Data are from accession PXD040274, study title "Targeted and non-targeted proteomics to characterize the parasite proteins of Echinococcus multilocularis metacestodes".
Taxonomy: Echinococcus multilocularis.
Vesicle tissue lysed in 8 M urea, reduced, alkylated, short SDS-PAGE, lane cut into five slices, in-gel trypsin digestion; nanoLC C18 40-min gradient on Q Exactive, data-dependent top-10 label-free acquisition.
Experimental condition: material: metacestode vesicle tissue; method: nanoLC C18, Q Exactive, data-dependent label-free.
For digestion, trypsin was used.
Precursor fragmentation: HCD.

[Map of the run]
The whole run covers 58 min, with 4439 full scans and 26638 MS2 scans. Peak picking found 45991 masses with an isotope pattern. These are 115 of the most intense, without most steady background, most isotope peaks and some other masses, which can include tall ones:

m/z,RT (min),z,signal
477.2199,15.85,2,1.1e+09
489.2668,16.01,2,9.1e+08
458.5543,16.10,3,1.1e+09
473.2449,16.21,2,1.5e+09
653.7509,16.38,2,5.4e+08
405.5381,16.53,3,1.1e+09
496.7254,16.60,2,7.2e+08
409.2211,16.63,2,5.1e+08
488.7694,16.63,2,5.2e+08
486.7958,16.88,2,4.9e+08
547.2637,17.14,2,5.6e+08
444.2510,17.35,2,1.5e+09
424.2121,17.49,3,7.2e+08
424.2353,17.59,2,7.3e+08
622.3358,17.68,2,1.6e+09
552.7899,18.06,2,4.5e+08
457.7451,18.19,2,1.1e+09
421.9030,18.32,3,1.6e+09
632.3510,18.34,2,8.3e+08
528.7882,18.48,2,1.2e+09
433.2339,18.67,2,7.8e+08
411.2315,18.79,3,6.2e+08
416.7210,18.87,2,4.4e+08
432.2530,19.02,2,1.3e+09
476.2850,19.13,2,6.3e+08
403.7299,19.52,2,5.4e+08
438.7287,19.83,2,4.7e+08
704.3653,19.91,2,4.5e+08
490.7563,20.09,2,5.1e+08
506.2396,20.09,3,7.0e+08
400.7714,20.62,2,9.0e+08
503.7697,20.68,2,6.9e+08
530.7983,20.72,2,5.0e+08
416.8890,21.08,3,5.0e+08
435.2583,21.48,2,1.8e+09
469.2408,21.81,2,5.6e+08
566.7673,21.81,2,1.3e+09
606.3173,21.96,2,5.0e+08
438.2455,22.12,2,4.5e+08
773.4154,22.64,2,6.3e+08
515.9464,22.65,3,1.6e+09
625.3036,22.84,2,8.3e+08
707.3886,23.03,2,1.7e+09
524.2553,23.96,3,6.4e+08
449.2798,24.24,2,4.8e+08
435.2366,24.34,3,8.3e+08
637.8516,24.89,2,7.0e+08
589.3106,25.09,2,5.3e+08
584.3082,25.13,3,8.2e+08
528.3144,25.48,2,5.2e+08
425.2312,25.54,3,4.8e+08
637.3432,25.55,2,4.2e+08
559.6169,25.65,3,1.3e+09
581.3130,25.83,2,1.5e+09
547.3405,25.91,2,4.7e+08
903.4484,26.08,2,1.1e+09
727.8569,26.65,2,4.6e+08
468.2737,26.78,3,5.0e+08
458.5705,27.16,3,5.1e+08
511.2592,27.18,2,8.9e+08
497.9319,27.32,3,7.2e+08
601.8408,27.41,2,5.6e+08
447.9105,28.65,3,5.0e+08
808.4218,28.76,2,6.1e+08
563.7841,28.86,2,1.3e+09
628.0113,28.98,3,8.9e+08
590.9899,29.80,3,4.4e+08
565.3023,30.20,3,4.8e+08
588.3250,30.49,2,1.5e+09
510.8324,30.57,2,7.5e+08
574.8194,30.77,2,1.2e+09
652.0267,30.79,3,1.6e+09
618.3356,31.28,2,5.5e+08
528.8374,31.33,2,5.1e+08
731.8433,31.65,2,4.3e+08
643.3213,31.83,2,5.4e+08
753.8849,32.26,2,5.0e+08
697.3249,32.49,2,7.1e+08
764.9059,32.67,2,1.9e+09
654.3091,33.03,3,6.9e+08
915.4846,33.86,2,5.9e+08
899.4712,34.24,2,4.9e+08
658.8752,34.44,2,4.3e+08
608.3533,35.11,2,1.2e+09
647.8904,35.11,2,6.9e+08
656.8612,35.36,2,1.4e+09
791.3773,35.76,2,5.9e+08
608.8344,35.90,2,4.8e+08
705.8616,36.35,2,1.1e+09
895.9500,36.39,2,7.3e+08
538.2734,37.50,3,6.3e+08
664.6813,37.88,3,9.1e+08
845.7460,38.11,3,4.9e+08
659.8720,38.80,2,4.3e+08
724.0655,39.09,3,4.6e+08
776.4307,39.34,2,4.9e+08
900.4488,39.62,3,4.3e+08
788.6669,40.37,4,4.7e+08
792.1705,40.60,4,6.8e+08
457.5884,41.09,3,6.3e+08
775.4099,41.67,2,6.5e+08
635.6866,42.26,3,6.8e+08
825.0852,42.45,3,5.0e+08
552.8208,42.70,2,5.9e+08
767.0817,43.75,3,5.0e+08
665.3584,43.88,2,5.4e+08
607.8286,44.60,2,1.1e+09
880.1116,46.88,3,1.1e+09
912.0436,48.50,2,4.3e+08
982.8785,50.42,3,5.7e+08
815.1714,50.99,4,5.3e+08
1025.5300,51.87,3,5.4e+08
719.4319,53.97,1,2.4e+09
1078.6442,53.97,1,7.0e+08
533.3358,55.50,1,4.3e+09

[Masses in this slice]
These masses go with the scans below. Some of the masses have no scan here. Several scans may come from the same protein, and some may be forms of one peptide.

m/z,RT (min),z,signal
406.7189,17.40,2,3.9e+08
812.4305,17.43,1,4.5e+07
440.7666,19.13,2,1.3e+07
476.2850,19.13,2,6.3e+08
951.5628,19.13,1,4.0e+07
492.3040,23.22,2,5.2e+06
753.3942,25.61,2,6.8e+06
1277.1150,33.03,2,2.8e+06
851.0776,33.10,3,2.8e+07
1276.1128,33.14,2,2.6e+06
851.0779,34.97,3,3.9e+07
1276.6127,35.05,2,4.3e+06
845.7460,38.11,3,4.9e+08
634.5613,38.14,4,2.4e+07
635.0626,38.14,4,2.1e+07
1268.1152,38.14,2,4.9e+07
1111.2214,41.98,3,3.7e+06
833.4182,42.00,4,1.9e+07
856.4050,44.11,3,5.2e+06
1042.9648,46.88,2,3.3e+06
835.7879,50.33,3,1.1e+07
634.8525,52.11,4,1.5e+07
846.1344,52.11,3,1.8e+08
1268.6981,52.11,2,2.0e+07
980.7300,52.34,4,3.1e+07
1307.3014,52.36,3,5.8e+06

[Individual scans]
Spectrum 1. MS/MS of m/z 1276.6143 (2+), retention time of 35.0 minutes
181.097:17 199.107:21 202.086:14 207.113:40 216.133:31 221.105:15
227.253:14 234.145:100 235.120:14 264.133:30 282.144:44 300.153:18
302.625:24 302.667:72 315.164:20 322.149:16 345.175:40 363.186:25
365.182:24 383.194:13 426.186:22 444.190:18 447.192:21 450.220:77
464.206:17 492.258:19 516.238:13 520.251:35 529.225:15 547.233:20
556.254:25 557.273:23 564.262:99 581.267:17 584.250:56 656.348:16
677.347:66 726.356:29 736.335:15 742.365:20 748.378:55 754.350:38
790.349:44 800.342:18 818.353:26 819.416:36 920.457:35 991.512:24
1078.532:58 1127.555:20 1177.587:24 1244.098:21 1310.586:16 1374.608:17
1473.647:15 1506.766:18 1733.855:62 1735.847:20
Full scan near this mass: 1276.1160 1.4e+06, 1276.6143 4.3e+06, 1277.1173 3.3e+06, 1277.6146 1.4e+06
Peak annotations:
| m/z | ion |
|---|---|
| 234.145 | y2 |
| 363.186 | y3 |
| 450.220 | y4 |
| 564.262 | y5 |
| 677.347 | y6 |
| 748.378 | y7 |
| 819.416 | y8 |
| 920.457 | y9 |
| 991.512 | y10 |
| 1078.532 | y11 |
| 1177.587 | y12 |
| 1733.855 | y17 |
| 818.353 | b7 |
| 1374.608 | b12 |
| 216.133 | y2-H2O |
| 345.175 | y3-H2O |
| 547.233 | y5-NH3 |
| 516.238 | b5-H2O |
| 754.350 | b7-CH4SO |
| 800.342 | b7-H2O |
| 207.113 | a2 |
| 790.349 | a7 |
| 181.097 | int. PT-H2O |
| 199.107 | int. PT |
| 235.120 | int. HP |
| 282.144 | int. PTT-H2O |
| 300.153 | int. PTT |
| 315.164 | int. LNS |
| 444.190 | int. PMSQ |
| 447.192 | int. PTTM[+15.9949] |
| 557.273 | int. PMSQL |
| 584.250 | int. PTTM[+15.9949]H |
Possible identities: {"SFPTTM[+15.9949]HPMSQLVSATAALNSESK with an M+1 precursor": 0.99}

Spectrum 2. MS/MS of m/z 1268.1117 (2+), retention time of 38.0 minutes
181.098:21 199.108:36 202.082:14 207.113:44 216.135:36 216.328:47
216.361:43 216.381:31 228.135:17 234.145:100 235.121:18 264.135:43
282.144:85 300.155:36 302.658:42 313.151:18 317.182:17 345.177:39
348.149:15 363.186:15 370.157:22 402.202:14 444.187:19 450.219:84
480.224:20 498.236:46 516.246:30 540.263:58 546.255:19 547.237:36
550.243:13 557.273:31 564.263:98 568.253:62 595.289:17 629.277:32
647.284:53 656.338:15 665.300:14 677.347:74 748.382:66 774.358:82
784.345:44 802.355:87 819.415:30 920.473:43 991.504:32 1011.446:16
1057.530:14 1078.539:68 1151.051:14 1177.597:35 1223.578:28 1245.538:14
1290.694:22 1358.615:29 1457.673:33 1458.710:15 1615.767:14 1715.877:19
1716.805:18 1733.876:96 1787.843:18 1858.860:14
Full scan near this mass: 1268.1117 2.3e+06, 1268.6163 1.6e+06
Peak annotations:
| m/z | ion |
|---|---|
| 234.145 | y2 |
| 363.186 | y3 |
| 450.219 | y4 |
| 564.263 | y5 |
| 677.347 | y6 |
| 748.382 | y7 |
| 819.415 | y8 |
| 920.473 | y9 |
| 991.504 | y10 |
| 1078.539 | y11 |
| 1177.597 | y12 |
| 1290.694 | y13 |
| 1733.876 | y17 |
| 1151.051 | y22²⁺ |
| 665.300 | b6 |
| 802.355 | b7 |
| 1245.538 | b11 |
| 1358.615 | b12 |
| 1457.673 | b13 |
| 1615.767 | b15 |
| 1716.805 | b16 |
| 1787.843 | b17 |
| 1858.860 | b18 |
| 216.135 | y2-H2O |
| 345.177 | y3-H2O |
| 546.255 | y5-H2O |
| 547.237 | y5-NH3 |
| 1715.877 | y17-H2O |
| 516.246 | b5-H2O |
| 647.284 | b6-H2O |
| 784.345 | b7-H2O |
| 207.113 | a2 |
| 774.358 | a7 |
| 181.098 | int. PT-H2O |
| 199.108 | int. PT |
| 202.082 | int. NS |
| 228.135 | int. LN |
| 282.144 | int. PTT-H2O |
| 300.155 | int. PTT |
| 557.273 | int. PMSQL |
| 568.253 | int. PTTMH |
| 656.338 | int. PMSQLV |
Possible identities: {"SFPTTMHPMSQLVSATAALNSESK": 0.99}

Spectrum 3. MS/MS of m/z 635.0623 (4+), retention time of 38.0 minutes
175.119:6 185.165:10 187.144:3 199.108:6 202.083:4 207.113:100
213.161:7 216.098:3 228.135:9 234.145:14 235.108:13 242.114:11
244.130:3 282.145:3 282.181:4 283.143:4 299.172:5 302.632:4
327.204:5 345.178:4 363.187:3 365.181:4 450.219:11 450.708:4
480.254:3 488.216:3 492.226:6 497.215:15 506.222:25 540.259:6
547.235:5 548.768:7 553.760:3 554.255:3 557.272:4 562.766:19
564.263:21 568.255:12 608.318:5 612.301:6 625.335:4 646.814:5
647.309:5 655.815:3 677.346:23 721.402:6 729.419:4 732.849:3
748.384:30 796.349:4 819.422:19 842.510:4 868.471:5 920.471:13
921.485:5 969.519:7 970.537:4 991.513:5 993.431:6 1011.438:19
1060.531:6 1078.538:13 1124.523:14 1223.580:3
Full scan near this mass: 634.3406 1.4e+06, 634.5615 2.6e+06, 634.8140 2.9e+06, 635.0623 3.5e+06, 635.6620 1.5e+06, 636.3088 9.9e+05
Peak annotations:
| m/z | ion |
|---|---|
| 234.145 | y2 |
| 363.187 | y3 |
| 450.219 | y4 |
| 564.263 | y5 |
| 677.346 | y6 |
| 748.384 | y7 |
| 819.422 | y8 |
| 920.471 | y9 |
| 991.513 | y10 |
| 1078.538 | y11 |
| 235.108 | b2 |
| 345.178 | y3-H2O |
| 547.235 | y5-NH3 |
| 1060.531 | y11-H2O |
| 207.113 | a2 |
| 185.165 | int. LV-CO |
| 199.108 | int. PT |
| 202.083 | int. NS |
| 213.161 | int. LV |
| 216.098 | int. SQ |
| 228.135 | int. LN |
| 244.130 | int. ATA |
| 299.172 | int. ALN |
| 557.272 | int. PMSQL |
| 568.255 | int. PTTMH |
Possible identities: {"SFPTTMHPMSQLVSATAALNSESK with an M+2 precursor": 0.90}

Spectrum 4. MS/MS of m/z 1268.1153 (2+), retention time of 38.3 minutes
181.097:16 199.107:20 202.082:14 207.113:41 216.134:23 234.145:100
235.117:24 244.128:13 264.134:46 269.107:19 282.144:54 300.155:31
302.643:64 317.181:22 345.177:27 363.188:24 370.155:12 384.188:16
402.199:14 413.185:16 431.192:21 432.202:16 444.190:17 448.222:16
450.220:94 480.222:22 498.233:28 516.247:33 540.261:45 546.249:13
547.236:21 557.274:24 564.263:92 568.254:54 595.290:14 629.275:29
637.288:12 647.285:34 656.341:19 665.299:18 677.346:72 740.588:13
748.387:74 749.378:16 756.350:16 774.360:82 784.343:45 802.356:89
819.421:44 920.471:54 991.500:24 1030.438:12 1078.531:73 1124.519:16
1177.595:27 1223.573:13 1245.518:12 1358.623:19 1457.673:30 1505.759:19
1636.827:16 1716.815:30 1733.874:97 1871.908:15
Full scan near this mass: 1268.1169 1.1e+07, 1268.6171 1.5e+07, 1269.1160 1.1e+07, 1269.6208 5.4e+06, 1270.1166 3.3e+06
The same precursor as scan 2 and at about the same time. The peaks in common include scan 2's y6, y7, y8, y9, y10, y11, y12 and y17.
Peak annotations:
| m/z | ion |
|---|---|
| 234.145 | y2 |
| 363.188 | y3 |
| 450.220 | y4 |
| 564.263 | y5 |
| 677.346 | y6 |
| 748.387 | y7 |
| 819.421 | y8 |
| 920.471 | y9 |
| 991.500 | y10 |
| 1078.531 | y11 |
| 1177.595 | y12 |
| 1505.759 | y15 |
| 1636.827 | y16 |
| 1733.874 | y17 |
| 665.299 | b6 |
| 802.356 | b7 |
| 1030.438 | b9 |
| 1245.518 | b11 |
| 1358.623 | b12 |
| 1457.673 | b13 |
| 1716.815 | b16 |
| 216.134 | y2-H2O |
| 345.177 | y3-H2O |
| 432.202 | y4-H2O |
| 546.249 | y5-H2O |
| 547.236 | y5-NH3 |
| 516.247 | b5-H2O |
| 647.285 | b6-H2O |
| 784.343 | b7-H2O |
| 207.113 | a2 |
| 774.360 | a7 |
| 181.097 | int. PT-H2O |
| 199.107 | int. PT |
| 202.082 | int. NS |
| 235.117 | int. HP |
| 244.128 | int. ATA |
| 269.107 | int. MH |
| 282.144 | int. PTT-H2O |
| 300.155 | int. PTT |
| 370.155 | int. TMH |
| 444.190 | int. PMSQ |
| 557.274 | int. PMSQL |
| 568.254 | int. PTTMH |
| 656.341 | int. PMSQLV |
Possible identities: {"SFPTTMHPMSQLVSATAALNSESK": 0.99}

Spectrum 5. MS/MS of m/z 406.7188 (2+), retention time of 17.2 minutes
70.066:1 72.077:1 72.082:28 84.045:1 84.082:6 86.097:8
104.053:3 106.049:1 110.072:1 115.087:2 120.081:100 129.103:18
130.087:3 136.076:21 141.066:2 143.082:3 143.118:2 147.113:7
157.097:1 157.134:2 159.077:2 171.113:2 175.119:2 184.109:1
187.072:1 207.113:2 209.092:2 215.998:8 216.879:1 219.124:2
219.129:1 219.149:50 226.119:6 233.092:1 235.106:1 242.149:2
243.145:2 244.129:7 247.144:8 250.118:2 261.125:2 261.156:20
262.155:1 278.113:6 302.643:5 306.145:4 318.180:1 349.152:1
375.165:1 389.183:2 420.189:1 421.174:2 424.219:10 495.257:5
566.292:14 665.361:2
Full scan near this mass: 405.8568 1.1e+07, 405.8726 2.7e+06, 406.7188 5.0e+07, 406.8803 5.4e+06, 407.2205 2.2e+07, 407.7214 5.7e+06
Peak annotations:
| m/z | ion |
|---|---|
| 147.113 | y1 |
| 261.156 | y2 |
| 424.219 | y3 |
| 495.257 | y4 |
| 566.292 | y5 |
| 665.361 | y6 |
| 247.144 | b2 |
| 318.180 | b3 |
| 129.103 | y1-H2O |
| 130.087 | y1-NH3 |
| 243.145 | y2-H2O |
| 244.129 | y2-NH3 |
| 219.149 | a2 |
| 115.087 | int. AA-CO |
| 143.082 | int. AA |
| 143.118 | int. VA-CO |
| 171.113 | int. VA |
| 207.113 | int. AY-CO |
| 235.106 | int. AY |
| 242.149 | int. VAA |
| 250.118 | int. YN-CO |
| 278.113 | int. YN |
| 306.145 | int. AAY |
| 349.152 | int. AYN |
| 420.189 | int. AAYN |
| 72.082 | imm(V) |
| 84.082 | imm(K-NH3) |
| 120.081 | imm(F) |
| 136.076 | imm(Y) |
Possible identities: {"FVAAYNK": 0.99}

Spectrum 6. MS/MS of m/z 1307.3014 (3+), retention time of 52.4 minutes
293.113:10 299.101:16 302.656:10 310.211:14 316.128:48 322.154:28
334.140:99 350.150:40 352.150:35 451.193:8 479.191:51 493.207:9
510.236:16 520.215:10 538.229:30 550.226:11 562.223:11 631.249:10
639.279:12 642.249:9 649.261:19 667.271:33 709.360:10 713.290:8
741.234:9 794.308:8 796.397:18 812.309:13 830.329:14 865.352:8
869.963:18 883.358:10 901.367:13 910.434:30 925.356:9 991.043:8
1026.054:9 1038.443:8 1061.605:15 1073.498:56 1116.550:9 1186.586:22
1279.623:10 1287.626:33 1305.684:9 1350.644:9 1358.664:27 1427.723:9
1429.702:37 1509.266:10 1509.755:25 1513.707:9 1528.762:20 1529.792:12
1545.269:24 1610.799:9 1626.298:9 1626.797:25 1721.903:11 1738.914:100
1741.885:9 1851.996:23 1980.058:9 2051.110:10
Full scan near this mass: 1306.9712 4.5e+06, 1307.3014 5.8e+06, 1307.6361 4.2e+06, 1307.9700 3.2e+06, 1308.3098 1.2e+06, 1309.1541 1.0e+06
Peak annotations:
| m/z | ion |
|---|---|
| 709.360 | y6 |
| 796.397 | y7 |
| 910.434 | y8 |
| 1073.498 | y9 |
| 1186.586 | y10 |
| 1287.626 | y11 |
| 1358.664 | y12 |
| 1429.702 | y13 |
| 1528.762 | y14 |
| 1738.914 | y16 |
| 869.963 | y16²⁺ |
| 1851.996 | y17 |
| 1980.058 | y18 |
| 2051.110 | y19 |
| 1026.054 | y19²⁺ |
| 1305.684 | y24²⁺ |
| 1427.723 | y26²⁺ |
| 1509.266 | y27²⁺ |
| 1626.298 | y29²⁺ |
| 352.150 | b3 |
| 538.229 | b4 |
| 667.271 | b5 |
| 830.329 | b6 |
| 901.367 | b7 |
| 1721.903 | y16-NH3 |
| 334.140 | b3-H2O |
| 520.215 | b4-H2O |
| 649.261 | b5-H2O |
| 812.309 | b6-H2O |
| 883.358 | b7-H2O |
| 510.236 | a4 |
| 293.113 | int. EY |
| 310.211 | int. PIV |
| 316.128 | int. WE |
| 322.154 | int. YW-CO |
| 350.150 | int. YW |
| 451.193 | int. TYW |
| 479.191 | int. YWE |
| 550.226 | int. WEYA |
| 642.249 | int. YWEY |
| 1509.755 | y27²⁺+i |
| 1626.797 | y29²⁺+i |
Possible identities: {"STYWEYAYEDSMDLIAKLPIVAATIYNSSFRDGK with an M+2 precursor": 0.99}

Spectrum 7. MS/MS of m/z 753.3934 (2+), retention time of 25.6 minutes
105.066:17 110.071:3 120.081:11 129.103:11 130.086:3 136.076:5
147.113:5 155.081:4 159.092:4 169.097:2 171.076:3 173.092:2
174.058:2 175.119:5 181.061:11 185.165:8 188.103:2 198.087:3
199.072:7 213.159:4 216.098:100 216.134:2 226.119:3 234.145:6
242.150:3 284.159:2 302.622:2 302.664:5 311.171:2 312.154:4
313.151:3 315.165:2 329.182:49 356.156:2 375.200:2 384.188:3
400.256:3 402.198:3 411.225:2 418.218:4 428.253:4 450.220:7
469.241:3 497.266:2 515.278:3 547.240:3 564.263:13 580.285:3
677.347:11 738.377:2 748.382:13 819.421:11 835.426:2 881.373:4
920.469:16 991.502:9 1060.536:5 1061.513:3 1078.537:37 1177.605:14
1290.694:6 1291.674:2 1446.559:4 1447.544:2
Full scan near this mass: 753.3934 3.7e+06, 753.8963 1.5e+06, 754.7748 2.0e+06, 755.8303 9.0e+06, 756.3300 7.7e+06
Compared with scan 2, the neutral mass is about 1029.44 Da lighter. Shared peaks include scan 2's y6, y7, y8, y9, y10, y11, y12 and y13. Moved by the same mass: scan 2's b11 to 216.098 (b2 here), b12 to 329.182 (b3 here).
Peak annotations:
| m/z | ion |
|---|---|
| 147.113 | y1 |
| 234.145 | y2 |
| 450.220 | y4 |
| 564.263 | y5 |
| 677.347 | y6 |
| 748.382 | y7 |
| 819.421 | y8 |
| 920.469 | y9 |
| 991.502 | y10 |
| 1078.537 | y11 |
| 1177.605 | y12 |
| 1290.694 | y13 |
| 216.098 | b2 |
| 329.182 | b3 |
| 428.253 | b4 |
| 515.278 | b5 |
| 129.103 | y1-H2O |
| 130.086 | y1-NH3 |
| 216.134 | y2-H2O |
| 547.240 | y5-NH3 |
| 1060.536 | y11-H2O |
| 1061.513 | y11-NH3 |
| 198.087 | b2-H2O |
| 199.072 | b2-NH3 |
| 311.171 | b3-H2O |
| 312.154 | b3-NH3 |
| 411.225 | b4-NH3 |
| 188.103 | a2 |
| 400.256 | a4 |
| 155.081 | int. AT-H2O |
| 173.092 | int. AT |
| 185.165 | int. LV-CO |
| 213.159 | int. LV |
| 242.150 | int. QL |
| 315.165 | int. LNS |
Possible identities: {"SQLVSATAALNSESK": 0.99}

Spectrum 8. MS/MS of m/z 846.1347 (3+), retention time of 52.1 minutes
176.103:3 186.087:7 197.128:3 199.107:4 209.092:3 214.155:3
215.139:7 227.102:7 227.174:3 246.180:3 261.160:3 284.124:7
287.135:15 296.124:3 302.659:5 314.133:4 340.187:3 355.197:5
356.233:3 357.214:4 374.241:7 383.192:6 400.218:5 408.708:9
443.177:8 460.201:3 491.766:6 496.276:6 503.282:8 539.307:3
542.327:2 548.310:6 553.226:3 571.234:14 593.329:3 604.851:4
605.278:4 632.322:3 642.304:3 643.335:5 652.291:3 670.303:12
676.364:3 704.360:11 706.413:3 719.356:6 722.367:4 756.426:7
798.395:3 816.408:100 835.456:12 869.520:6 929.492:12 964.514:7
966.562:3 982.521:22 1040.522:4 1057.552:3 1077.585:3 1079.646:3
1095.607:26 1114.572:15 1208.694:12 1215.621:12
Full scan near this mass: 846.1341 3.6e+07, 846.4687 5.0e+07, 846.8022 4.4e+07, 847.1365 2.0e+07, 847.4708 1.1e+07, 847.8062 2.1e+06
Peak annotations:
| m/z | ion |
|---|---|
| 246.180 | y2 |
| 374.241 | y3 |
| 503.282 | y4 |
| 632.322 | y5 |
| 719.356 | y6 |
| 816.408 | y7 |
| 408.708 | y7²⁺ |
| 929.492 | y8 |
| 1057.552 | y9 |
| 1114.572 | y10 |
| 1215.621 | y11 |
| 227.102 | b2 |
| 340.187 | b3 |
| 722.367 | b7 |
| 835.456 | b8 |
| 982.521 | b9 |
| 1095.607 | b10 |
| 1208.694 | b11 |
| 357.214 | y3-NH3 |
| 798.395 | y7-H2O |
| 1040.522 | y9-NH3 |
| 209.092 | b2-H2O |
| 704.360 | b7-H2O |
| 964.514 | b9-H2O |
| 199.107 | a2 |
| 186.087 | int. GQ |
| 197.128 | int. LT-H2O |
| 215.139 | int. LT |
| 227.174 | int. LL |
| 261.160 | int. LF |
| 284.124 | int. PEG |
| 287.135 | int. TGQ |
| 296.124 | int. PSE-H2O |
| 314.133 | int. PSE |
| 383.192 | int. PEGV |
| 400.218 | int. LTGQ |
| 443.177 | int. PSEE |
| 496.276 | int. PEGVL |
| 571.234 | int. PSEEQ |
| 593.329 | int. PLPEGV |
| 670.303 | int. PSEEQV |
Possible identities: {"EPLPEGVLFLLLTGQIPSEEQVK": 0.99}

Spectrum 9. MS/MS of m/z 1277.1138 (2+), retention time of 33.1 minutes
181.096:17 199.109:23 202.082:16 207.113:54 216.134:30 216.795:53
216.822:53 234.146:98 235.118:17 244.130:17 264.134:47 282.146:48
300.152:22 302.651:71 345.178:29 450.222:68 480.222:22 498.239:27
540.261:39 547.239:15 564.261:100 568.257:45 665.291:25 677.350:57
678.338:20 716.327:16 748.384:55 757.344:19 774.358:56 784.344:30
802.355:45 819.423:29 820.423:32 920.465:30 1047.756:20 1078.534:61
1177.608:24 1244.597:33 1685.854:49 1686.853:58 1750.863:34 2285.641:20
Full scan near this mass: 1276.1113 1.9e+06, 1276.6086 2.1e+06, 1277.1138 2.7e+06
Peak annotations:
| m/z | ion |
|---|---|
| 234.146 | y2 |
| 450.222 | y4 |
| 564.261 | y5 |
| 677.350 | y6 |
| 748.384 | y7 |
| 819.423 | y8 |
| 920.465 | y9 |
| 1078.534 | y11 |
| 1177.608 | y12 |
| 665.291 | b6 |
| 802.355 | b7 |
| 216.134 | y2-H2O |
| 345.178 | y3-H2O |
| 547.239 | y5-NH3 |
| 784.344 | b7-H2O |
| 207.113 | a2 |
| 774.358 | a7 |
| 181.096 | int. PT-H2O |
| 199.109 | int. PT |
| 202.082 | int. NS |
| 235.118 | int. HP |
| 244.130 | int. ATA |
| 568.257 | int. PTTMH |
| 820.423 | y8+i |
Possible identities: {"SFPTTMHPM[+15.9949]SQLVSATAALNSESK with an M+2 precursor": 0.80, "SFPTTMHPM[+15.9949]SQ[+0.9840]LVSATAALNSESK with an M+1 precursor": 0.05}

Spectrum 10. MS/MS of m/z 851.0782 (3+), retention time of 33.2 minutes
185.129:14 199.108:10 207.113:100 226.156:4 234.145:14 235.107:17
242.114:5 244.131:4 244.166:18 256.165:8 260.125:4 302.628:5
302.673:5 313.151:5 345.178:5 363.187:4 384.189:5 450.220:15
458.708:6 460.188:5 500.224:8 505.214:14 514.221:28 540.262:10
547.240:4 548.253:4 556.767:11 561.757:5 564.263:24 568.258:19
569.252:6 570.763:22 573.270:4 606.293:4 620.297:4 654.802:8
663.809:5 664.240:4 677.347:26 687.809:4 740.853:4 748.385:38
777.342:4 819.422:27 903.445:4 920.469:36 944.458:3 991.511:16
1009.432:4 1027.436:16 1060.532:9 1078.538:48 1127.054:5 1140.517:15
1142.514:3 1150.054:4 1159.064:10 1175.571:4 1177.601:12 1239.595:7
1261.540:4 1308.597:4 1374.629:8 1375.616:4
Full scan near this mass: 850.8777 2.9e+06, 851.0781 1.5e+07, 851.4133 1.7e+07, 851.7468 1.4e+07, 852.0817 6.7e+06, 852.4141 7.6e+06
Against scan 4, this peptide measures about 16.00 Da heavier. Shared peaks include scan 4's y5, y6, y7, y8, y9, y10, y11 and y12. Moved by the same mass: that scan's b11 to 1261.540, b12 to 1374.629.
Peak annotations:
| m/z | ion |
|---|---|
| 234.145 | y2 |
| 363.187 | y3 |
| 450.220 | y4 |
| 564.263 | y5 |
| 677.347 | y6 |
| 748.385 | y7 |
| 819.422 | y8 |
| 920.469 | y9 |
| 991.511 | y10 |
| 1078.538 | y11 |
| 1177.601 | y12 |
| 1159.064 | y22²⁺ |
| 235.107 | b2 |
| 1261.540 | b11 |
| 1374.629 | b12 |
| 687.809 | b12²⁺ |
| 345.178 | y3-H2O |
| 547.240 | y5-NH3 |
| 903.445 | y9-NH3 |
| 1060.532 | y11-H2O |
| 1150.054 | y22-H2O²⁺ |
| 207.113 | a2 |
| 185.129 | int. AL |
| 199.108 | int. PT |
| 242.114 | int. SAT-H2O |
| 244.131 | int. ATA |
| 256.165 | int. AAL |
| 260.125 | int. SAT |
| 460.188 | int. PM[+15.9949]SQ |
| 568.258 | int. PTTMH |
| 573.270 | int. PM[+15.9949]SQL |
Possible identities: {"SFPTTMHPM[+15.9949]SQLVSATAALNSESK": 0.50, "SFPTTM[+15.9949]HPMSQLVSATAALNSESK": 0.50}

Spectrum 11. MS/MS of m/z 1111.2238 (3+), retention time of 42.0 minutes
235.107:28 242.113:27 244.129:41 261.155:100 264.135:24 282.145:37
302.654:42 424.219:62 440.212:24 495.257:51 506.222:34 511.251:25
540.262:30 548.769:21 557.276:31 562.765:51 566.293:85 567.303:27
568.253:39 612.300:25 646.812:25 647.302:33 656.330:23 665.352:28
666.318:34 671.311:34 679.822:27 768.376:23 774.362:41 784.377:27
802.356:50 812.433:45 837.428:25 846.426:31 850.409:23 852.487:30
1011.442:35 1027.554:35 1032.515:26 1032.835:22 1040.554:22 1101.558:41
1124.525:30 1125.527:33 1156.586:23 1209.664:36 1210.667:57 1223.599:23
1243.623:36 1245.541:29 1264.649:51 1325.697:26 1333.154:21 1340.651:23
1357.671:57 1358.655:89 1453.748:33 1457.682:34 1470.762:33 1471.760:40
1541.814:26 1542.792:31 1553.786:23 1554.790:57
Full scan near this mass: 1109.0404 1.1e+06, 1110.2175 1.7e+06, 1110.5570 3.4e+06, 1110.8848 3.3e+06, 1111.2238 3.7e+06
Peak annotations:
| m/z | ion |
|---|---|
| 261.155 | y2 |
| 424.219 | y3 |
| 495.257 | y4 |
| 566.293 | y5 |
| 665.352 | y6 |
| 812.433 | y7 |
| 1027.554 | y9 |
| 1156.586 | y10 |
| 1243.623 | y11 |
| 1357.671 | y12 |
| 1470.762 | y13 |
| 1541.814 | y14 |
| 235.107 | b2 |
| 802.356 | b7 |
| 1245.541 | b11 |
| 679.822 | b12²⁺ |
| 1457.682 | b13 |
| 244.129 | y2-NH3 |
| 1340.651 | y12-NH3 |
| 1453.748 | y13-NH3 |
| 671.311 | b12-NH3²⁺ |
| 850.409 | b16-NH3²⁺ |
| 774.362 | a7 |
| 557.276 | int. PMSQL |
| 568.253 | int. PTTMH |
| 1471.760 | y13+i |
Possible identities: {"SFPTTMHPMSQLVSATAALNSESKFVAAYNK with an M+3 precursor": 0.95}

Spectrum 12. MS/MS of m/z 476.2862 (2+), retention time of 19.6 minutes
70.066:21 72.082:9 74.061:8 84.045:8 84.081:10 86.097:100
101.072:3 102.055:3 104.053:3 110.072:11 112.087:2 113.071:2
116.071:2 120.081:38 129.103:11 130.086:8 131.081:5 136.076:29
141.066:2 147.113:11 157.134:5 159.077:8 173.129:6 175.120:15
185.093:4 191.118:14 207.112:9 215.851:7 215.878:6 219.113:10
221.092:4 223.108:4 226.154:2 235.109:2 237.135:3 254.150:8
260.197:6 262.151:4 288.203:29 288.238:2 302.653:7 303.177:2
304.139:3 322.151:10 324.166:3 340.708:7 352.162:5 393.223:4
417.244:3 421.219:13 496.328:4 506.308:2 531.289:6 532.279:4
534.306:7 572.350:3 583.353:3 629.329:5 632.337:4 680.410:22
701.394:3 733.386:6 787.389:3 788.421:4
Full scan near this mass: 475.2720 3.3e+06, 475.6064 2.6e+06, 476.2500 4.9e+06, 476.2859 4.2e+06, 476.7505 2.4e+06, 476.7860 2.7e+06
Peak annotations:
| m/z | ion |
|---|---|
| 147.113 | y1 |
| 260.197 | y2 |
| 496.328 | y4 |
| 583.353 | y5 |
| 680.410 | y6 |
| 340.708 | y6²⁺ |
| 159.077 | b2 |
| 129.103 | y1-H2O |
| 130.086 | y1-NH3 |
| 141.066 | b2-H2O |
| 254.150 | b3-H2O |
| 131.081 | a2 |
| 304.139 | int. PSH-H2O |
| 322.151 | int. PSH |
| 324.166 | int. SHV |
| 421.219 | int. PSHV |
| 534.306 | int. PSHVL |
| 70.066 | imm(P) |
| 72.082 | imm(V) |
| 84.081 | imm(K-NH3) |
| 86.097 | imm(L/I) |
| 110.072 | imm(H) |
Possible identities: {"ASLPSHVLK": 0.99}

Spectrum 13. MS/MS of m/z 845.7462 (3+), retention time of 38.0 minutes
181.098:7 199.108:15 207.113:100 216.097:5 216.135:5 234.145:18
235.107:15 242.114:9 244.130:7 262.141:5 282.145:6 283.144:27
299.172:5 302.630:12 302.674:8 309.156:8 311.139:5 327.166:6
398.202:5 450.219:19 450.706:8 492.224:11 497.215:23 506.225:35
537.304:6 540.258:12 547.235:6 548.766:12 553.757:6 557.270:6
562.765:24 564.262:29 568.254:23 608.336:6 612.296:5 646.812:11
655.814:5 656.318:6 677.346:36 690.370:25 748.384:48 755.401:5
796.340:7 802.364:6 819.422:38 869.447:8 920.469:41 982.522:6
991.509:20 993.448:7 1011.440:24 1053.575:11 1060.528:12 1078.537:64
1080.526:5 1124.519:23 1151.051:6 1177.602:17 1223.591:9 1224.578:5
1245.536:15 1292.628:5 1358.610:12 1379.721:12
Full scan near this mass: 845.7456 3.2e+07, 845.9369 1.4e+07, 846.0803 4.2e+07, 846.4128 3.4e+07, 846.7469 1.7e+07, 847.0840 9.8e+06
The same neutral mass as scan 4, in a different charge state and at about the same time. Shared peaks include that scan's y5, y6, y7, y8, y9, y10, y11 and y12.
Peak annotations:
| m/z | ion |
|---|---|
| 234.145 | y2 |
| 450.219 | y4 |
| 564.262 | y5 |
| 677.346 | y6 |
| 748.384 | y7 |
| 819.422 | y8 |
| 920.469 | y9 |
| 991.509 | y10 |
| 1078.537 | y11 |
| 1177.602 | y12 |
| 1151.051 | y22²⁺ |
| 235.107 | b2 |
| 802.364 | b7 |
| 1245.536 | b11 |
| 1358.610 | b12 |
| 216.135 | y2-H2O |
| 547.235 | y5-NH3 |
| 1060.528 | y11-H2O |
| 207.113 | a2 |
| 181.098 | int. PT-H2O |
| 199.108 | int. PT |
| 216.097 | int. SQ |
| 244.130 | int. ATA |
| 299.172 | int. ALN |
| 568.254 | int. PTTMH |
Possible identities: {"SFPTTMHPMSQLVSATAALNSESK": 0.99}

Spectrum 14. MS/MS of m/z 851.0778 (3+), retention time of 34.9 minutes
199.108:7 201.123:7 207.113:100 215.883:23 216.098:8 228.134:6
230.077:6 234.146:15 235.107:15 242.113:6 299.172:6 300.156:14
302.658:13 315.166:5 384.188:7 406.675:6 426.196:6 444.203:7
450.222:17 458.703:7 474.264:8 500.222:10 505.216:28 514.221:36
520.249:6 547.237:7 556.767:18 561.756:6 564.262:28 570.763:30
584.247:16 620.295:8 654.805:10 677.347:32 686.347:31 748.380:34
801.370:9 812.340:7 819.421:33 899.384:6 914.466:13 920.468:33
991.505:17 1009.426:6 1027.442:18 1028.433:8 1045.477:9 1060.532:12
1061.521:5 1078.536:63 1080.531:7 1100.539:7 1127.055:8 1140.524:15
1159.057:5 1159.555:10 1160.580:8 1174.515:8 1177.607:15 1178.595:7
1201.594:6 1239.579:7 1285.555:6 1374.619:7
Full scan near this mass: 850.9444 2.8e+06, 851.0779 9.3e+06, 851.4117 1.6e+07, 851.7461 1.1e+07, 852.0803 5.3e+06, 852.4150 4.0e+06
Compared with scan 13, this peptide measures about 15.99 Da heavier. Shared peaks include that scan's y5, y6, y7, y8, y9, y10, y11 and y12. Shifted by that mass, divided by the ion's charge: scan 13's b12 to 1374.619, y22²⁺ to 1159.057.
Peak annotations:
| m/z | ion |
|---|---|
| 234.146 | y2 |
| 450.222 | y4 |
| 564.262 | y5 |
| 677.347 | y6 |
| 748.380 | y7 |
| 819.421 | y8 |
| 920.468 | y9 |
| 991.505 | y10 |
| 1078.536 | y11 |
| 1177.607 | y12 |
| 1159.057 | y22²⁺ |
| 235.107 | b2 |
| 1374.619 | b12 |
| 547.237 | y5-NH3 |
| 1060.532 | y11-H2O |
| 1061.521 | y11-NH3 |
| 1160.580 | y12-NH3 |
| 1127.055 | y22-CH4SO²⁺ |
| 1028.433 | b9-H2O |
| 207.113 | a2 |
| 199.108 | int. PT |
| 216.098 | int. SQ |
| 228.134 | int. LN |
| 299.172 | int. ALN |
| 300.156 | int. PTT |
| 315.166 | int. LNS |
| 584.247 | int. PTTM[+15.9949]H |
| 1159.555 | y22²⁺+i |
Possible identities: {"SFPTTM[+15.9949]HPMSQLVSATAALNSESK": 0.50, "SFPTTMHPM[+15.9949]SQLVSATAALNSESK": 0.40}

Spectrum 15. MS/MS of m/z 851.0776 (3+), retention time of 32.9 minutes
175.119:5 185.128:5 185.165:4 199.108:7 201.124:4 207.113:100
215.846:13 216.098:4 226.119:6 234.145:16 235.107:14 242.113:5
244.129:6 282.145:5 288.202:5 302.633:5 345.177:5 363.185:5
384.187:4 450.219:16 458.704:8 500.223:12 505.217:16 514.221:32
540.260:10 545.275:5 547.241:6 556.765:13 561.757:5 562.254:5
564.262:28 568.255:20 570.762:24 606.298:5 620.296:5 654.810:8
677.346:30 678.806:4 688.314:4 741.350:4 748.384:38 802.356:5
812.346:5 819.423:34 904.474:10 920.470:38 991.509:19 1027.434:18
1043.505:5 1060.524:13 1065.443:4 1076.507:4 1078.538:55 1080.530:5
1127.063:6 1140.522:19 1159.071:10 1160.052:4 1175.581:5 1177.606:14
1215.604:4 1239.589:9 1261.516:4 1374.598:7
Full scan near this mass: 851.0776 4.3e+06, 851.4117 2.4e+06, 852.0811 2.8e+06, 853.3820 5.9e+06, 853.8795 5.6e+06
Compared with scan 13, this peptide measures about 15.99 Da heavier. The peaks in common include scan 13's y5, y6, y7, y8, y9, y10, y11 and y12. Moved by the same mass, divided by the ion's charge: scan 13's y22²⁺ to 1159.071.
Peak annotations:
| m/z | ion |
|---|---|
| 234.145 | y2 |
| 363.185 | y3 |
| 450.219 | y4 |
| 564.262 | y5 |
| 677.346 | y6 |
| 748.384 | y7 |
| 819.423 | y8 |
| 920.470 | y9 |
| 991.509 | y10 |
| 1078.538 | y11 |
| 1177.606 | y12 |
| 1159.071 | y22²⁺ |
| 235.107 | b2 |
| 802.356 | b7 |
| 345.177 | y3-H2O |
| 547.241 | y5-NH3 |
| 1060.524 | y11-H2O |
| 1127.063 | y22-CH4SO²⁺ |
| 678.806 | b12-H2O²⁺ |
| 207.113 | a2 |
| 185.128 | int. AL |
| 199.108 | int. PT |
| 216.098 | int. SQ |
| 226.119 | int. ATA-H2O |
| 244.129 | int. ATA |
| 568.255 | int. PTTMH |
Possible identities: {"SFPTTMHPM[+15.9949]SQLVSATAALNSESK": 0.95}

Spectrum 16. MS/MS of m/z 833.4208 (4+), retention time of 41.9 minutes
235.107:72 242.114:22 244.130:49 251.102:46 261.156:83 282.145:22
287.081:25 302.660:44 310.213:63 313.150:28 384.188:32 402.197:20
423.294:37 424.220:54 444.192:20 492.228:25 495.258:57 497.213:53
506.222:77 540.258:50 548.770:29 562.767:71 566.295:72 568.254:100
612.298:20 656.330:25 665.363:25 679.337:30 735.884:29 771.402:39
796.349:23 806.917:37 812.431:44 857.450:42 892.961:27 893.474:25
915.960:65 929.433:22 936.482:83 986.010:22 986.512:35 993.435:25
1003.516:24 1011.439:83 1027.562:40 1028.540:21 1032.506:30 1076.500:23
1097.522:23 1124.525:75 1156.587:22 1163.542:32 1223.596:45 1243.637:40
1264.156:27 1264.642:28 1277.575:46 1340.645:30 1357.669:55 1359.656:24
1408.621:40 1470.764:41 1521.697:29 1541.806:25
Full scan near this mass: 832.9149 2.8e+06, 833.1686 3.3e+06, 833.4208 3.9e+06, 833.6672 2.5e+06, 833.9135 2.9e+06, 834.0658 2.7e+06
Peak annotations:
| m/z | ion |
|---|---|
| 261.156 | y2 |
| 424.220 | y3 |
| 495.258 | y4 |
| 566.295 | y5 |
| 665.363 | y6 |
| 812.431 | y7 |
| 1027.562 | y9 |
| 1156.587 | y10 |
| 1243.637 | y11 |
| 1357.669 | y12 |
| 679.337 | y12²⁺ |
| 1470.764 | y13 |
| 735.884 | y13²⁺ |
| 1541.806 | y14 |
| 771.402 | y14²⁺ |
| 806.917 | y15²⁺ |
| 857.450 | y16²⁺ |
| 892.961 | y17²⁺ |
| 936.482 | y18²⁺ |
| 986.010 | y19²⁺ |
| 1264.156 | y24²⁺ |
| 235.107 | b2 |
| 244.130 | y2-NH3 |
| 1340.645 | y12-NH3 |
| 444.192 | int. PMSQ |
| 568.254 | int. PTTMH |
| 986.512 | y19²⁺+i |
Possible identities: {"SFPTTMHPMSQLVSATAALNSESKFVAAYNK with an M+2 precursor": 0.90}

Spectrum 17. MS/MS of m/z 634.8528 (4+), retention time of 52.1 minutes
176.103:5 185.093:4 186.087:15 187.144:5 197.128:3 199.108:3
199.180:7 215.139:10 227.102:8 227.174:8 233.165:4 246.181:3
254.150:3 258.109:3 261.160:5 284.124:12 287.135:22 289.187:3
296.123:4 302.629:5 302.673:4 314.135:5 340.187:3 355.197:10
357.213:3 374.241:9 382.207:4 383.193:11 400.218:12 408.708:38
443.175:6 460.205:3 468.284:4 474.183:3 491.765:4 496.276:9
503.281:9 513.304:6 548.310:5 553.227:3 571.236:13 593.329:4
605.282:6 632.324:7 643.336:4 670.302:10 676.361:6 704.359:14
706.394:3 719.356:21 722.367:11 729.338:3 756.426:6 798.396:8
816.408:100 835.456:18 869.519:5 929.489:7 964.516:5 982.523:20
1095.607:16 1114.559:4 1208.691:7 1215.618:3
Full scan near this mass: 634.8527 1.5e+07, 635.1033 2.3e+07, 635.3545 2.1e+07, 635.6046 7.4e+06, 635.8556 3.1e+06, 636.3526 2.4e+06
Same neutral mass as scan 8, in a different charge state and at about the same time. Shared peaks include scan 8's y3, y4, y5, y6, y7, y7²⁺, y8 and y11.
Peak annotations:
| m/z | ion |
|---|---|
| 246.181 | y2 |
| 374.241 | y3 |
| 503.281 | y4 |
| 632.324 | y5 |
| 719.356 | y6 |
| 816.408 | y7 |
| 408.708 | y7²⁺ |
| 929.489 | y8 |
| 1215.618 | y11 |
| 227.102 | b2 |
| 340.187 | b3 |
| 722.367 | b7 |
| 835.456 | b8 |
| 982.523 | b9 |
| 1095.607 | b10 |
| 1208.691 | b11 |
| 357.213 | y3-NH3 |
| 798.396 | y7-H2O |
| 704.359 | b7-H2O |
| 964.516 | b9-H2O |
| 199.108 | a2 |
| 185.093 | int. PS |
| 186.087 | int. GQ |
| 187.144 | int. LT-CO |
| 197.128 | int. LT-H2O |
| 199.180 | int. LL-CO |
| 215.139 | int. LT |
| 227.174 | int. LL |
| 233.165 | int. LF-CO |
| 258.109 | int. EQ |
| 261.160 | int. LF |
| 284.124 | int. PEG |
| 287.135 | int. TGQ |
| 296.123 | int. PSE-H2O |
| 314.135 | int. PSE |
| 383.193 | int. PEGV |
| 400.218 | int. LTGQ |
| 443.175 | int. PSEE |
| 474.183 | int. SEEQ |
| 496.276 | int. PEGVL |
| 571.236 | int. PSEEQ |
| 593.329 | int. PLPEGV |
| 670.302 | int. PSEEQV |
Possible identities: {"EPLPEGVLFLLLTGQIPSEEQVK": 0.99}

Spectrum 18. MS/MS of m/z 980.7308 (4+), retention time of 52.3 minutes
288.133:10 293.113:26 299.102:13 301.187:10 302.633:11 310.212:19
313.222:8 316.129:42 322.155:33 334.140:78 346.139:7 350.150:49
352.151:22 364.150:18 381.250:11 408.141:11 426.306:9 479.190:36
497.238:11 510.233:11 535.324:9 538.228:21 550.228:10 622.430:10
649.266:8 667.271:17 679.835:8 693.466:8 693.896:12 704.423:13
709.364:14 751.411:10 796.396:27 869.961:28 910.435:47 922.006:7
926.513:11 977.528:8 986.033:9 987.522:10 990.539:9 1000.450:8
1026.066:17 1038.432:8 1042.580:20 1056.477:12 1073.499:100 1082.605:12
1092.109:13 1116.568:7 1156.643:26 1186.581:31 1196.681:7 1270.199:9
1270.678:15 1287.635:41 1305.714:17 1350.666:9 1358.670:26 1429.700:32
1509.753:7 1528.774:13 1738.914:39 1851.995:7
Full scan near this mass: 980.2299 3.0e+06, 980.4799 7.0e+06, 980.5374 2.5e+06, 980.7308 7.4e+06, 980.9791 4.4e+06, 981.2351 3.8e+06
Peak annotations:
| m/z | ion |
|---|---|
| 709.364 | y6 |
| 796.396 | y7 |
| 910.435 | y8 |
| 1073.499 | y9 |
| 1186.581 | y10 |
| 1287.635 | y11 |
| 1358.670 | y12 |
| 679.835 | y12²⁺ |
| 1429.700 | y13 |
| 1528.774 | y14 |
| 1738.914 | y16 |
| 869.961 | y16²⁺ |
| 1851.995 | y17 |
| 926.513 | y17²⁺ |
| 990.539 | y18²⁺ |
| 1026.066 | y19²⁺ |
| 1082.605 | y20²⁺ |
| 1305.714 | y24²⁺ |
| 352.151 | b3 |
| 538.228 | b4 |
| 667.271 | b5 |
| 1056.477 | y9-NH3 |
| 334.140 | b3-H2O |
| 649.266 | b5-H2O |
| 510.233 | a4 |
| 288.133 | int. WE-CO |
| 293.113 | int. EY |
| 310.212 | int. PIV |
| 313.222 | int. IAK |
| 316.129 | int. WE |
| 322.155 | int. YW-CO |
| 346.139 | int. EYA-H2O |
| 350.150 | int. YW |
| 364.150 | int. EYA |
| 381.250 | int. PIVA |
| 408.141 | int. YED |
| 426.306 | int. LIAK |
| 479.190 | int. YWE |
| 550.228 | int. WEYA |
Possible identities: {"STYWEYAYEDSMDLIAKLPIVAATIYNSSFRDGK with an M+2 precursor": 0.99}

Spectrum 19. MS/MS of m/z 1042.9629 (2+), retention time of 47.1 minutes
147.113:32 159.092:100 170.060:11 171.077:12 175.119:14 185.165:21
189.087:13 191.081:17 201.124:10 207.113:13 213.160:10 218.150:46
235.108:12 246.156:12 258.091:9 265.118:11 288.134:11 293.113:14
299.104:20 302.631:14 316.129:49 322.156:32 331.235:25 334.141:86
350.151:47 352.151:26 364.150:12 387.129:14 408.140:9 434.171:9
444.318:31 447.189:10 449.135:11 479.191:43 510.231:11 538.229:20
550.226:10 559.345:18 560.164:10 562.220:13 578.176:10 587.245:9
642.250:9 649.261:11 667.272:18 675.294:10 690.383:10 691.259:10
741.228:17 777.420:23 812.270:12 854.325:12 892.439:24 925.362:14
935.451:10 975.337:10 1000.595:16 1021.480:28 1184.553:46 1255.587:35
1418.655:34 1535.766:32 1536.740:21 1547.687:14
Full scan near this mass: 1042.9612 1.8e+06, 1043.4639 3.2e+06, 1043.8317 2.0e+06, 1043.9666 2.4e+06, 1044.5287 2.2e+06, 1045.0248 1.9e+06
Peak annotations:
| m/z | ion |
|---|---|
| 147.113 | y1 |
| 218.150 | y2 |
| 331.235 | y3 |
| 444.318 | y4 |
| 559.345 | y5 |
| 690.383 | y6 |
| 777.420 | y7 |
| 892.439 | y8 |
| 1021.480 | y9 |
| 1184.553 | y10 |
| 1255.587 | y11 |
| 1418.655 | y12 |
| 1547.687 | y13 |
| 189.087 | b2 |
| 352.151 | b3 |
| 538.229 | b4 |
| 667.272 | b5 |
| 201.124 | y2-NH3 |
| 171.077 | b2-H2O |
| 334.141 | b3-H2O |
| 649.261 | b5-H2O |
| 510.231 | a4 |
| 207.113 | int. YA-CO |
| 235.108 | int. YA |
| 265.118 | int. TY |
| 288.134 | int. WE-CO |
| 293.113 | int. EY |
| 316.129 | int. WE |
| 322.156 | int. YW-CO |
| 350.151 | int. YW |
| 364.150 | int. EYA |
| 408.140 | int. YED |
| 447.189 | int. SMDL |
| 449.135 | int. DSMD |
| 479.191 | int. YWE |
| 550.226 | int. WEYA |
| 159.092 | imm(W) |
Possible identities: {"STYWEYAYEDSMDLIAK": 0.99}

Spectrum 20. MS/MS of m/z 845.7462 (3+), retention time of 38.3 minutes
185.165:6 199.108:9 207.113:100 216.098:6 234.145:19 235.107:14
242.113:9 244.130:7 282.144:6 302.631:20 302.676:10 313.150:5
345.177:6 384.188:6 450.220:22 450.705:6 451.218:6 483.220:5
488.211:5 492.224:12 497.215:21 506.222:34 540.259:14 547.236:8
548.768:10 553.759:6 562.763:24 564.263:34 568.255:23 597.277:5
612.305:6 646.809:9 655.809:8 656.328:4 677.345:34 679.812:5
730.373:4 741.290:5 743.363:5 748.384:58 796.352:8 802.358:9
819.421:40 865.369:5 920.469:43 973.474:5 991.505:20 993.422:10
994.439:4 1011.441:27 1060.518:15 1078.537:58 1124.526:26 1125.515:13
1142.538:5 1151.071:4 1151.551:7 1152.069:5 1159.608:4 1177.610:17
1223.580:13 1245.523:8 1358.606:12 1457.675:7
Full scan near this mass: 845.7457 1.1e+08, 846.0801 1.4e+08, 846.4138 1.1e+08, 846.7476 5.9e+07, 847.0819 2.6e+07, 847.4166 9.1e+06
The same precursor as scan 13 and at about the same time. Recurring here: scan 13's y6, y7, y8, y9, y10, y11, y12 and y22²⁺.
Peak annotations:
| m/z | ion |
|---|---|
| 234.145 | y2 |
| 450.220 | y4 |
| 564.263 | y5 |
| 677.345 | y6 |
| 748.384 | y7 |
| 819.421 | y8 |
| 920.469 | y9 |
| 991.505 | y10 |
| 1078.537 | y11 |
| 1177.610 | y12 |
| 1151.071 | y22²⁺ |
| 235.107 | b2 |
| 802.358 | b7 |
| 1245.523 | b11 |
| 1358.606 | b12 |
| 679.812 | b12²⁺ |
| 1457.675 | b13 |
| 1151.551 | b22²⁺ |
| 345.177 | y3-H2O |
| 547.236 | y5-NH3 |
| 730.373 | y7-H2O |
| 1060.518 | y11-H2O |
| 1159.608 | y12-H2O |
| 1142.538 | b22-H2O²⁺ |
| 207.113 | a2 |
| 199.108 | int. PT |
| 216.098 | int. SQ |
| 244.130 | int. ATA |
| 568.255 | int. PTTMH |
Possible identities: {"SFPTTMHPMSQLVSATAALNSESK": 0.99}

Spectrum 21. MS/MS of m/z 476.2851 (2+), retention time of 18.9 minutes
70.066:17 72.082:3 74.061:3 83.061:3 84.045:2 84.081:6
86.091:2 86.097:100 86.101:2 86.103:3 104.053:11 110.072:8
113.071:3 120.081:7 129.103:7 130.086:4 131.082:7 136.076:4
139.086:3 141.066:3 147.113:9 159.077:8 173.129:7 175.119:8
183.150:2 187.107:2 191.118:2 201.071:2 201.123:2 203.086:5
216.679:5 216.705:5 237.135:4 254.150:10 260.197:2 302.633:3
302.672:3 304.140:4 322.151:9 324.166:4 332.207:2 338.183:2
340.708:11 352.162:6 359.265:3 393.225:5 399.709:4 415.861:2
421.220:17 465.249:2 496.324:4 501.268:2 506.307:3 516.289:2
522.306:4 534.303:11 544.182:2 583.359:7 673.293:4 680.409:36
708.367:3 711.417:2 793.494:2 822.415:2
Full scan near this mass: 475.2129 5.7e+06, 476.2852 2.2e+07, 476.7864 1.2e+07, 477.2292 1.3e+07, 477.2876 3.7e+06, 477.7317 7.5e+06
Same precursor as scan 12. Recurring here: scan 12's b2, y1, y2, y4, y5, y6 and y6²⁺.
Peak annotations:
| m/z | ion |
|---|---|
| 147.113 | y1 |
| 260.197 | y2 |
| 359.265 | y3 |
| 496.324 | y4 |
| 583.359 | y5 |
| 680.409 | y6 |
| 340.708 | y6²⁺ |
| 793.494 | y7 |
| 159.077 | b2 |
| 129.103 | y1-H2O |
| 130.086 | y1-NH3 |
| 141.066 | b2-H2O |
| 254.150 | b3-H2O |
| 131.082 | a2 |
| 173.129 | int. SL-CO |
| 201.123 | int. SL |
| 237.135 | int. HV |
| 304.140 | int. PSH-H2O |
| 322.151 | int. PSH |
| 324.166 | int. SHV |
| 421.220 | int. PSHV |
| 534.303 | int. PSHVL |
| 70.066 | imm(P) |
| 72.082 | imm(V) |
| 84.081 | imm(K-NH3) |
| 86.097 | imm(L/I) |
| 110.072 | imm(H) |
Possible identities: {"ASLPSHVLK": 0.99}

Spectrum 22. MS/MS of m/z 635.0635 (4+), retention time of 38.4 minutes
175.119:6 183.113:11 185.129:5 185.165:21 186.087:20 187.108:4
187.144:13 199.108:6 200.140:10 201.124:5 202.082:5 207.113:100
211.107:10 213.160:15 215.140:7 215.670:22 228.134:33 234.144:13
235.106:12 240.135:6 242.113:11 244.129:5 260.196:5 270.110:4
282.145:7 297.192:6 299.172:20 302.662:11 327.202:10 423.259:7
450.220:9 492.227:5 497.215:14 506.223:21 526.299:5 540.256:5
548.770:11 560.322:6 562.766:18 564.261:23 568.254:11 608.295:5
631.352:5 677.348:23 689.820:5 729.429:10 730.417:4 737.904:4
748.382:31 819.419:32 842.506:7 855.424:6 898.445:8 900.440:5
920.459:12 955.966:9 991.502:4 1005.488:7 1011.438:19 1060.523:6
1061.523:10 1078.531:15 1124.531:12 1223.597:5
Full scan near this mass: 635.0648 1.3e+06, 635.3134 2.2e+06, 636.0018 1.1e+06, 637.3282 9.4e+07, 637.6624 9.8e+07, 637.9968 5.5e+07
Peak annotations:
| m/z | ion |
|---|---|
| 234.144 | y2 |
| 450.220 | y4 |
| 564.261 | y5 |
| 677.348 | y6 |
| 748.382 | y7 |
| 819.419 | y8 |
| 920.459 | y9 |
| 991.502 | y10 |
| 1078.531 | y11 |
| 235.106 | b2 |
| 1060.523 | y11-H2O |
| 1061.523 | y11-NH3 |
| 207.113 | a2 |
| 244.129 | int. ATA |
| 299.172 | int. ALN |
| 568.254 | int. PTTMH |
Possible identities: {"SFPTTMHPMSQLVSATAALNSESK with an M+2 precursor": 0.90}

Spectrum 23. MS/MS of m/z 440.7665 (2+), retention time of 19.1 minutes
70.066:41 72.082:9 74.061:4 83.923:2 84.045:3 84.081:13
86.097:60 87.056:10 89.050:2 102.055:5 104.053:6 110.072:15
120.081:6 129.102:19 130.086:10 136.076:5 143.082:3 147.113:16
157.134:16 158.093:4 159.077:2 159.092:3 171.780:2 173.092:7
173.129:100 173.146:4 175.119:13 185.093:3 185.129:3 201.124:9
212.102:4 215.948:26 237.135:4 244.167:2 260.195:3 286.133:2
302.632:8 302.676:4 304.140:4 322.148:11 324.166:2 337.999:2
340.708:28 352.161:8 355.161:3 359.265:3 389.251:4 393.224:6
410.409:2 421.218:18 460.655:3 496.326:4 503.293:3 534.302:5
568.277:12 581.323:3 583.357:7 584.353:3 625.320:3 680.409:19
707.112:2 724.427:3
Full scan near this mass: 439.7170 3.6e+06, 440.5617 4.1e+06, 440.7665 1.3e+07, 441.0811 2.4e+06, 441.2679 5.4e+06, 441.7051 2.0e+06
Against scan 21, this peptide measures about 71.04 Da lighter. The two peak together, so the shorter may have broken off the longer in the ion source. Recurring here: that scan's y1, y2, y3, y4, y5, y6 and y6²⁺.
Peak annotations:
| m/z | ion |
|---|---|
| 147.113 | y1 |
| 260.195 | y2 |
| 359.265 | y3 |
| 496.326 | y4 |
| 583.357 | y5 |
| 680.409 | y6 |
| 340.708 | y6²⁺ |
| 201.124 | b2 |
| 129.102 | y1-H2O |
| 130.086 | y1-NH3 |
| 173.129 | a2 |
| 185.093 | int. PS |
| 237.135 | int. HV |
| 304.140 | int. PSH-H2O |
| 322.148 | int. PSH |
| 324.166 | int. SHV |
| 421.218 | int. PSHV |
| 534.302 | int. PSHVL |
| 70.066 | imm(P) |
| 72.082 | imm(V) |
| 84.081 | imm(K-NH3) |
| 86.097 | imm(L/I) |
| 110.072 | imm(H) |
Possible identities: {"SLPSHVLK": 0.99}

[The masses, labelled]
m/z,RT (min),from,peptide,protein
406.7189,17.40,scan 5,FVAAYNK,Citrate synthase (A0A068YK77)
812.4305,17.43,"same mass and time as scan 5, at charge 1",FVAAYNK,Citrate synthase (A0A068YK77)
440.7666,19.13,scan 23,SLPSHVLK,Citrate synthase (A0A068YK77)
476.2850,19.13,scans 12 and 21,ASLPSHVLK,Citrate synthase (A0A068YK77)
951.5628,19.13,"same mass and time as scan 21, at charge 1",ASLPSHVLK,Citrate synthase (A0A068YK77)
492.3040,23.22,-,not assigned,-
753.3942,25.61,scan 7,SQLVSATAALNSESK,Citrate synthase (A0A068YK77)
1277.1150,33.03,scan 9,SFPTTMHPM[+15.9949]SQLVSATAALNSESK with an M+2 precursor (uncertain),Citrate synthase (A0A068YK77)
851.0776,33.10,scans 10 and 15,SFPTTMHPM[+15.9949]SQLVSATAALNSESK,Citrate synthase (A0A068YK77)
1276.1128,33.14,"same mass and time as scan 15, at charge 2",SFPTTMHPM[+15.9949]SQLVSATAALNSESK,Citrate synthase (A0A068YK77)
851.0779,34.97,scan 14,SFPTTM[+15.9949]HPMSQLVSATAALNSESK (site uncertain),Citrate synthase (A0A068YK77)
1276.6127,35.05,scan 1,SFPTTM[+15.9949]HPMSQLVSATAALNSESK with an M+1 precursor,Citrate synthase (A0A068YK77)
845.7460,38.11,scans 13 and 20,SFPTTMHPMSQLVSATAALNSESK,Citrate synthase (A0A068YK77)
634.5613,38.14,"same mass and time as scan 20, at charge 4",SFPTTMHPMSQLVSATAALNSESK,Citrate synthase (A0A068YK77)
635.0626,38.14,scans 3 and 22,SFPTTMHPMSQLVSATAALNSESK with an M+2 precursor,Citrate synthase (A0A068YK77)
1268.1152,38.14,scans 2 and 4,SFPTTMHPMSQLVSATAALNSESK,Citrate synthase (A0A068YK77)
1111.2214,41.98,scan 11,SFPTTMHPMSQLVSATAALNSESKFVAAYNK with an M+3 precursor,Citrate synthase (A0A068YK77)
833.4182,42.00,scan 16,SFPTTMHPMSQLVSATAALNSESKFVAAYNK with an M+2 precursor,Citrate synthase (A0A068YK77)
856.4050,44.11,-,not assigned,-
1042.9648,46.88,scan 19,STYWEYAYEDSMDLIAK,Citrate synthase (A0A068YK77)
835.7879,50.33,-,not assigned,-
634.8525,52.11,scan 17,EPLPEGVLFLLLTGQIPSEEQVK,Citrate synthase (A0A068YK77)
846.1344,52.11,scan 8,EPLPEGVLFLLLTGQIPSEEQVK,Citrate synthase (A0A068YK77)
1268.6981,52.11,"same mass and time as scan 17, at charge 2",EPLPEGVLFLLLTGQIPSEEQVK,Citrate synthase (A0A068YK77)
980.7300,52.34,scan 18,STYWEYAYEDSMDLIAKLPIVAATIYNSSFRDGK with an M+2 precursor,Citrate synthase (A0A068YK77)
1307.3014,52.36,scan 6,STYWEYAYEDSMDLIAKLPIVAATIYNSSFRDGK with an M+2 precursor,Citrate synthase (A0A068YK77)

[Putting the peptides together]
- Scans 1, 2, 3, 4, 5, 6, 7, 8, 9, 10, 11, 12, 13, 14, 15, 16, 17, 18, 19, 20, 21, 22 and 23: 9 peptides of Citrate synthase (EmuJ_001028500, A0A068YK77). These scans cover residues 114-136, 146-154, 158-188 and 193-226 of its 465 residues.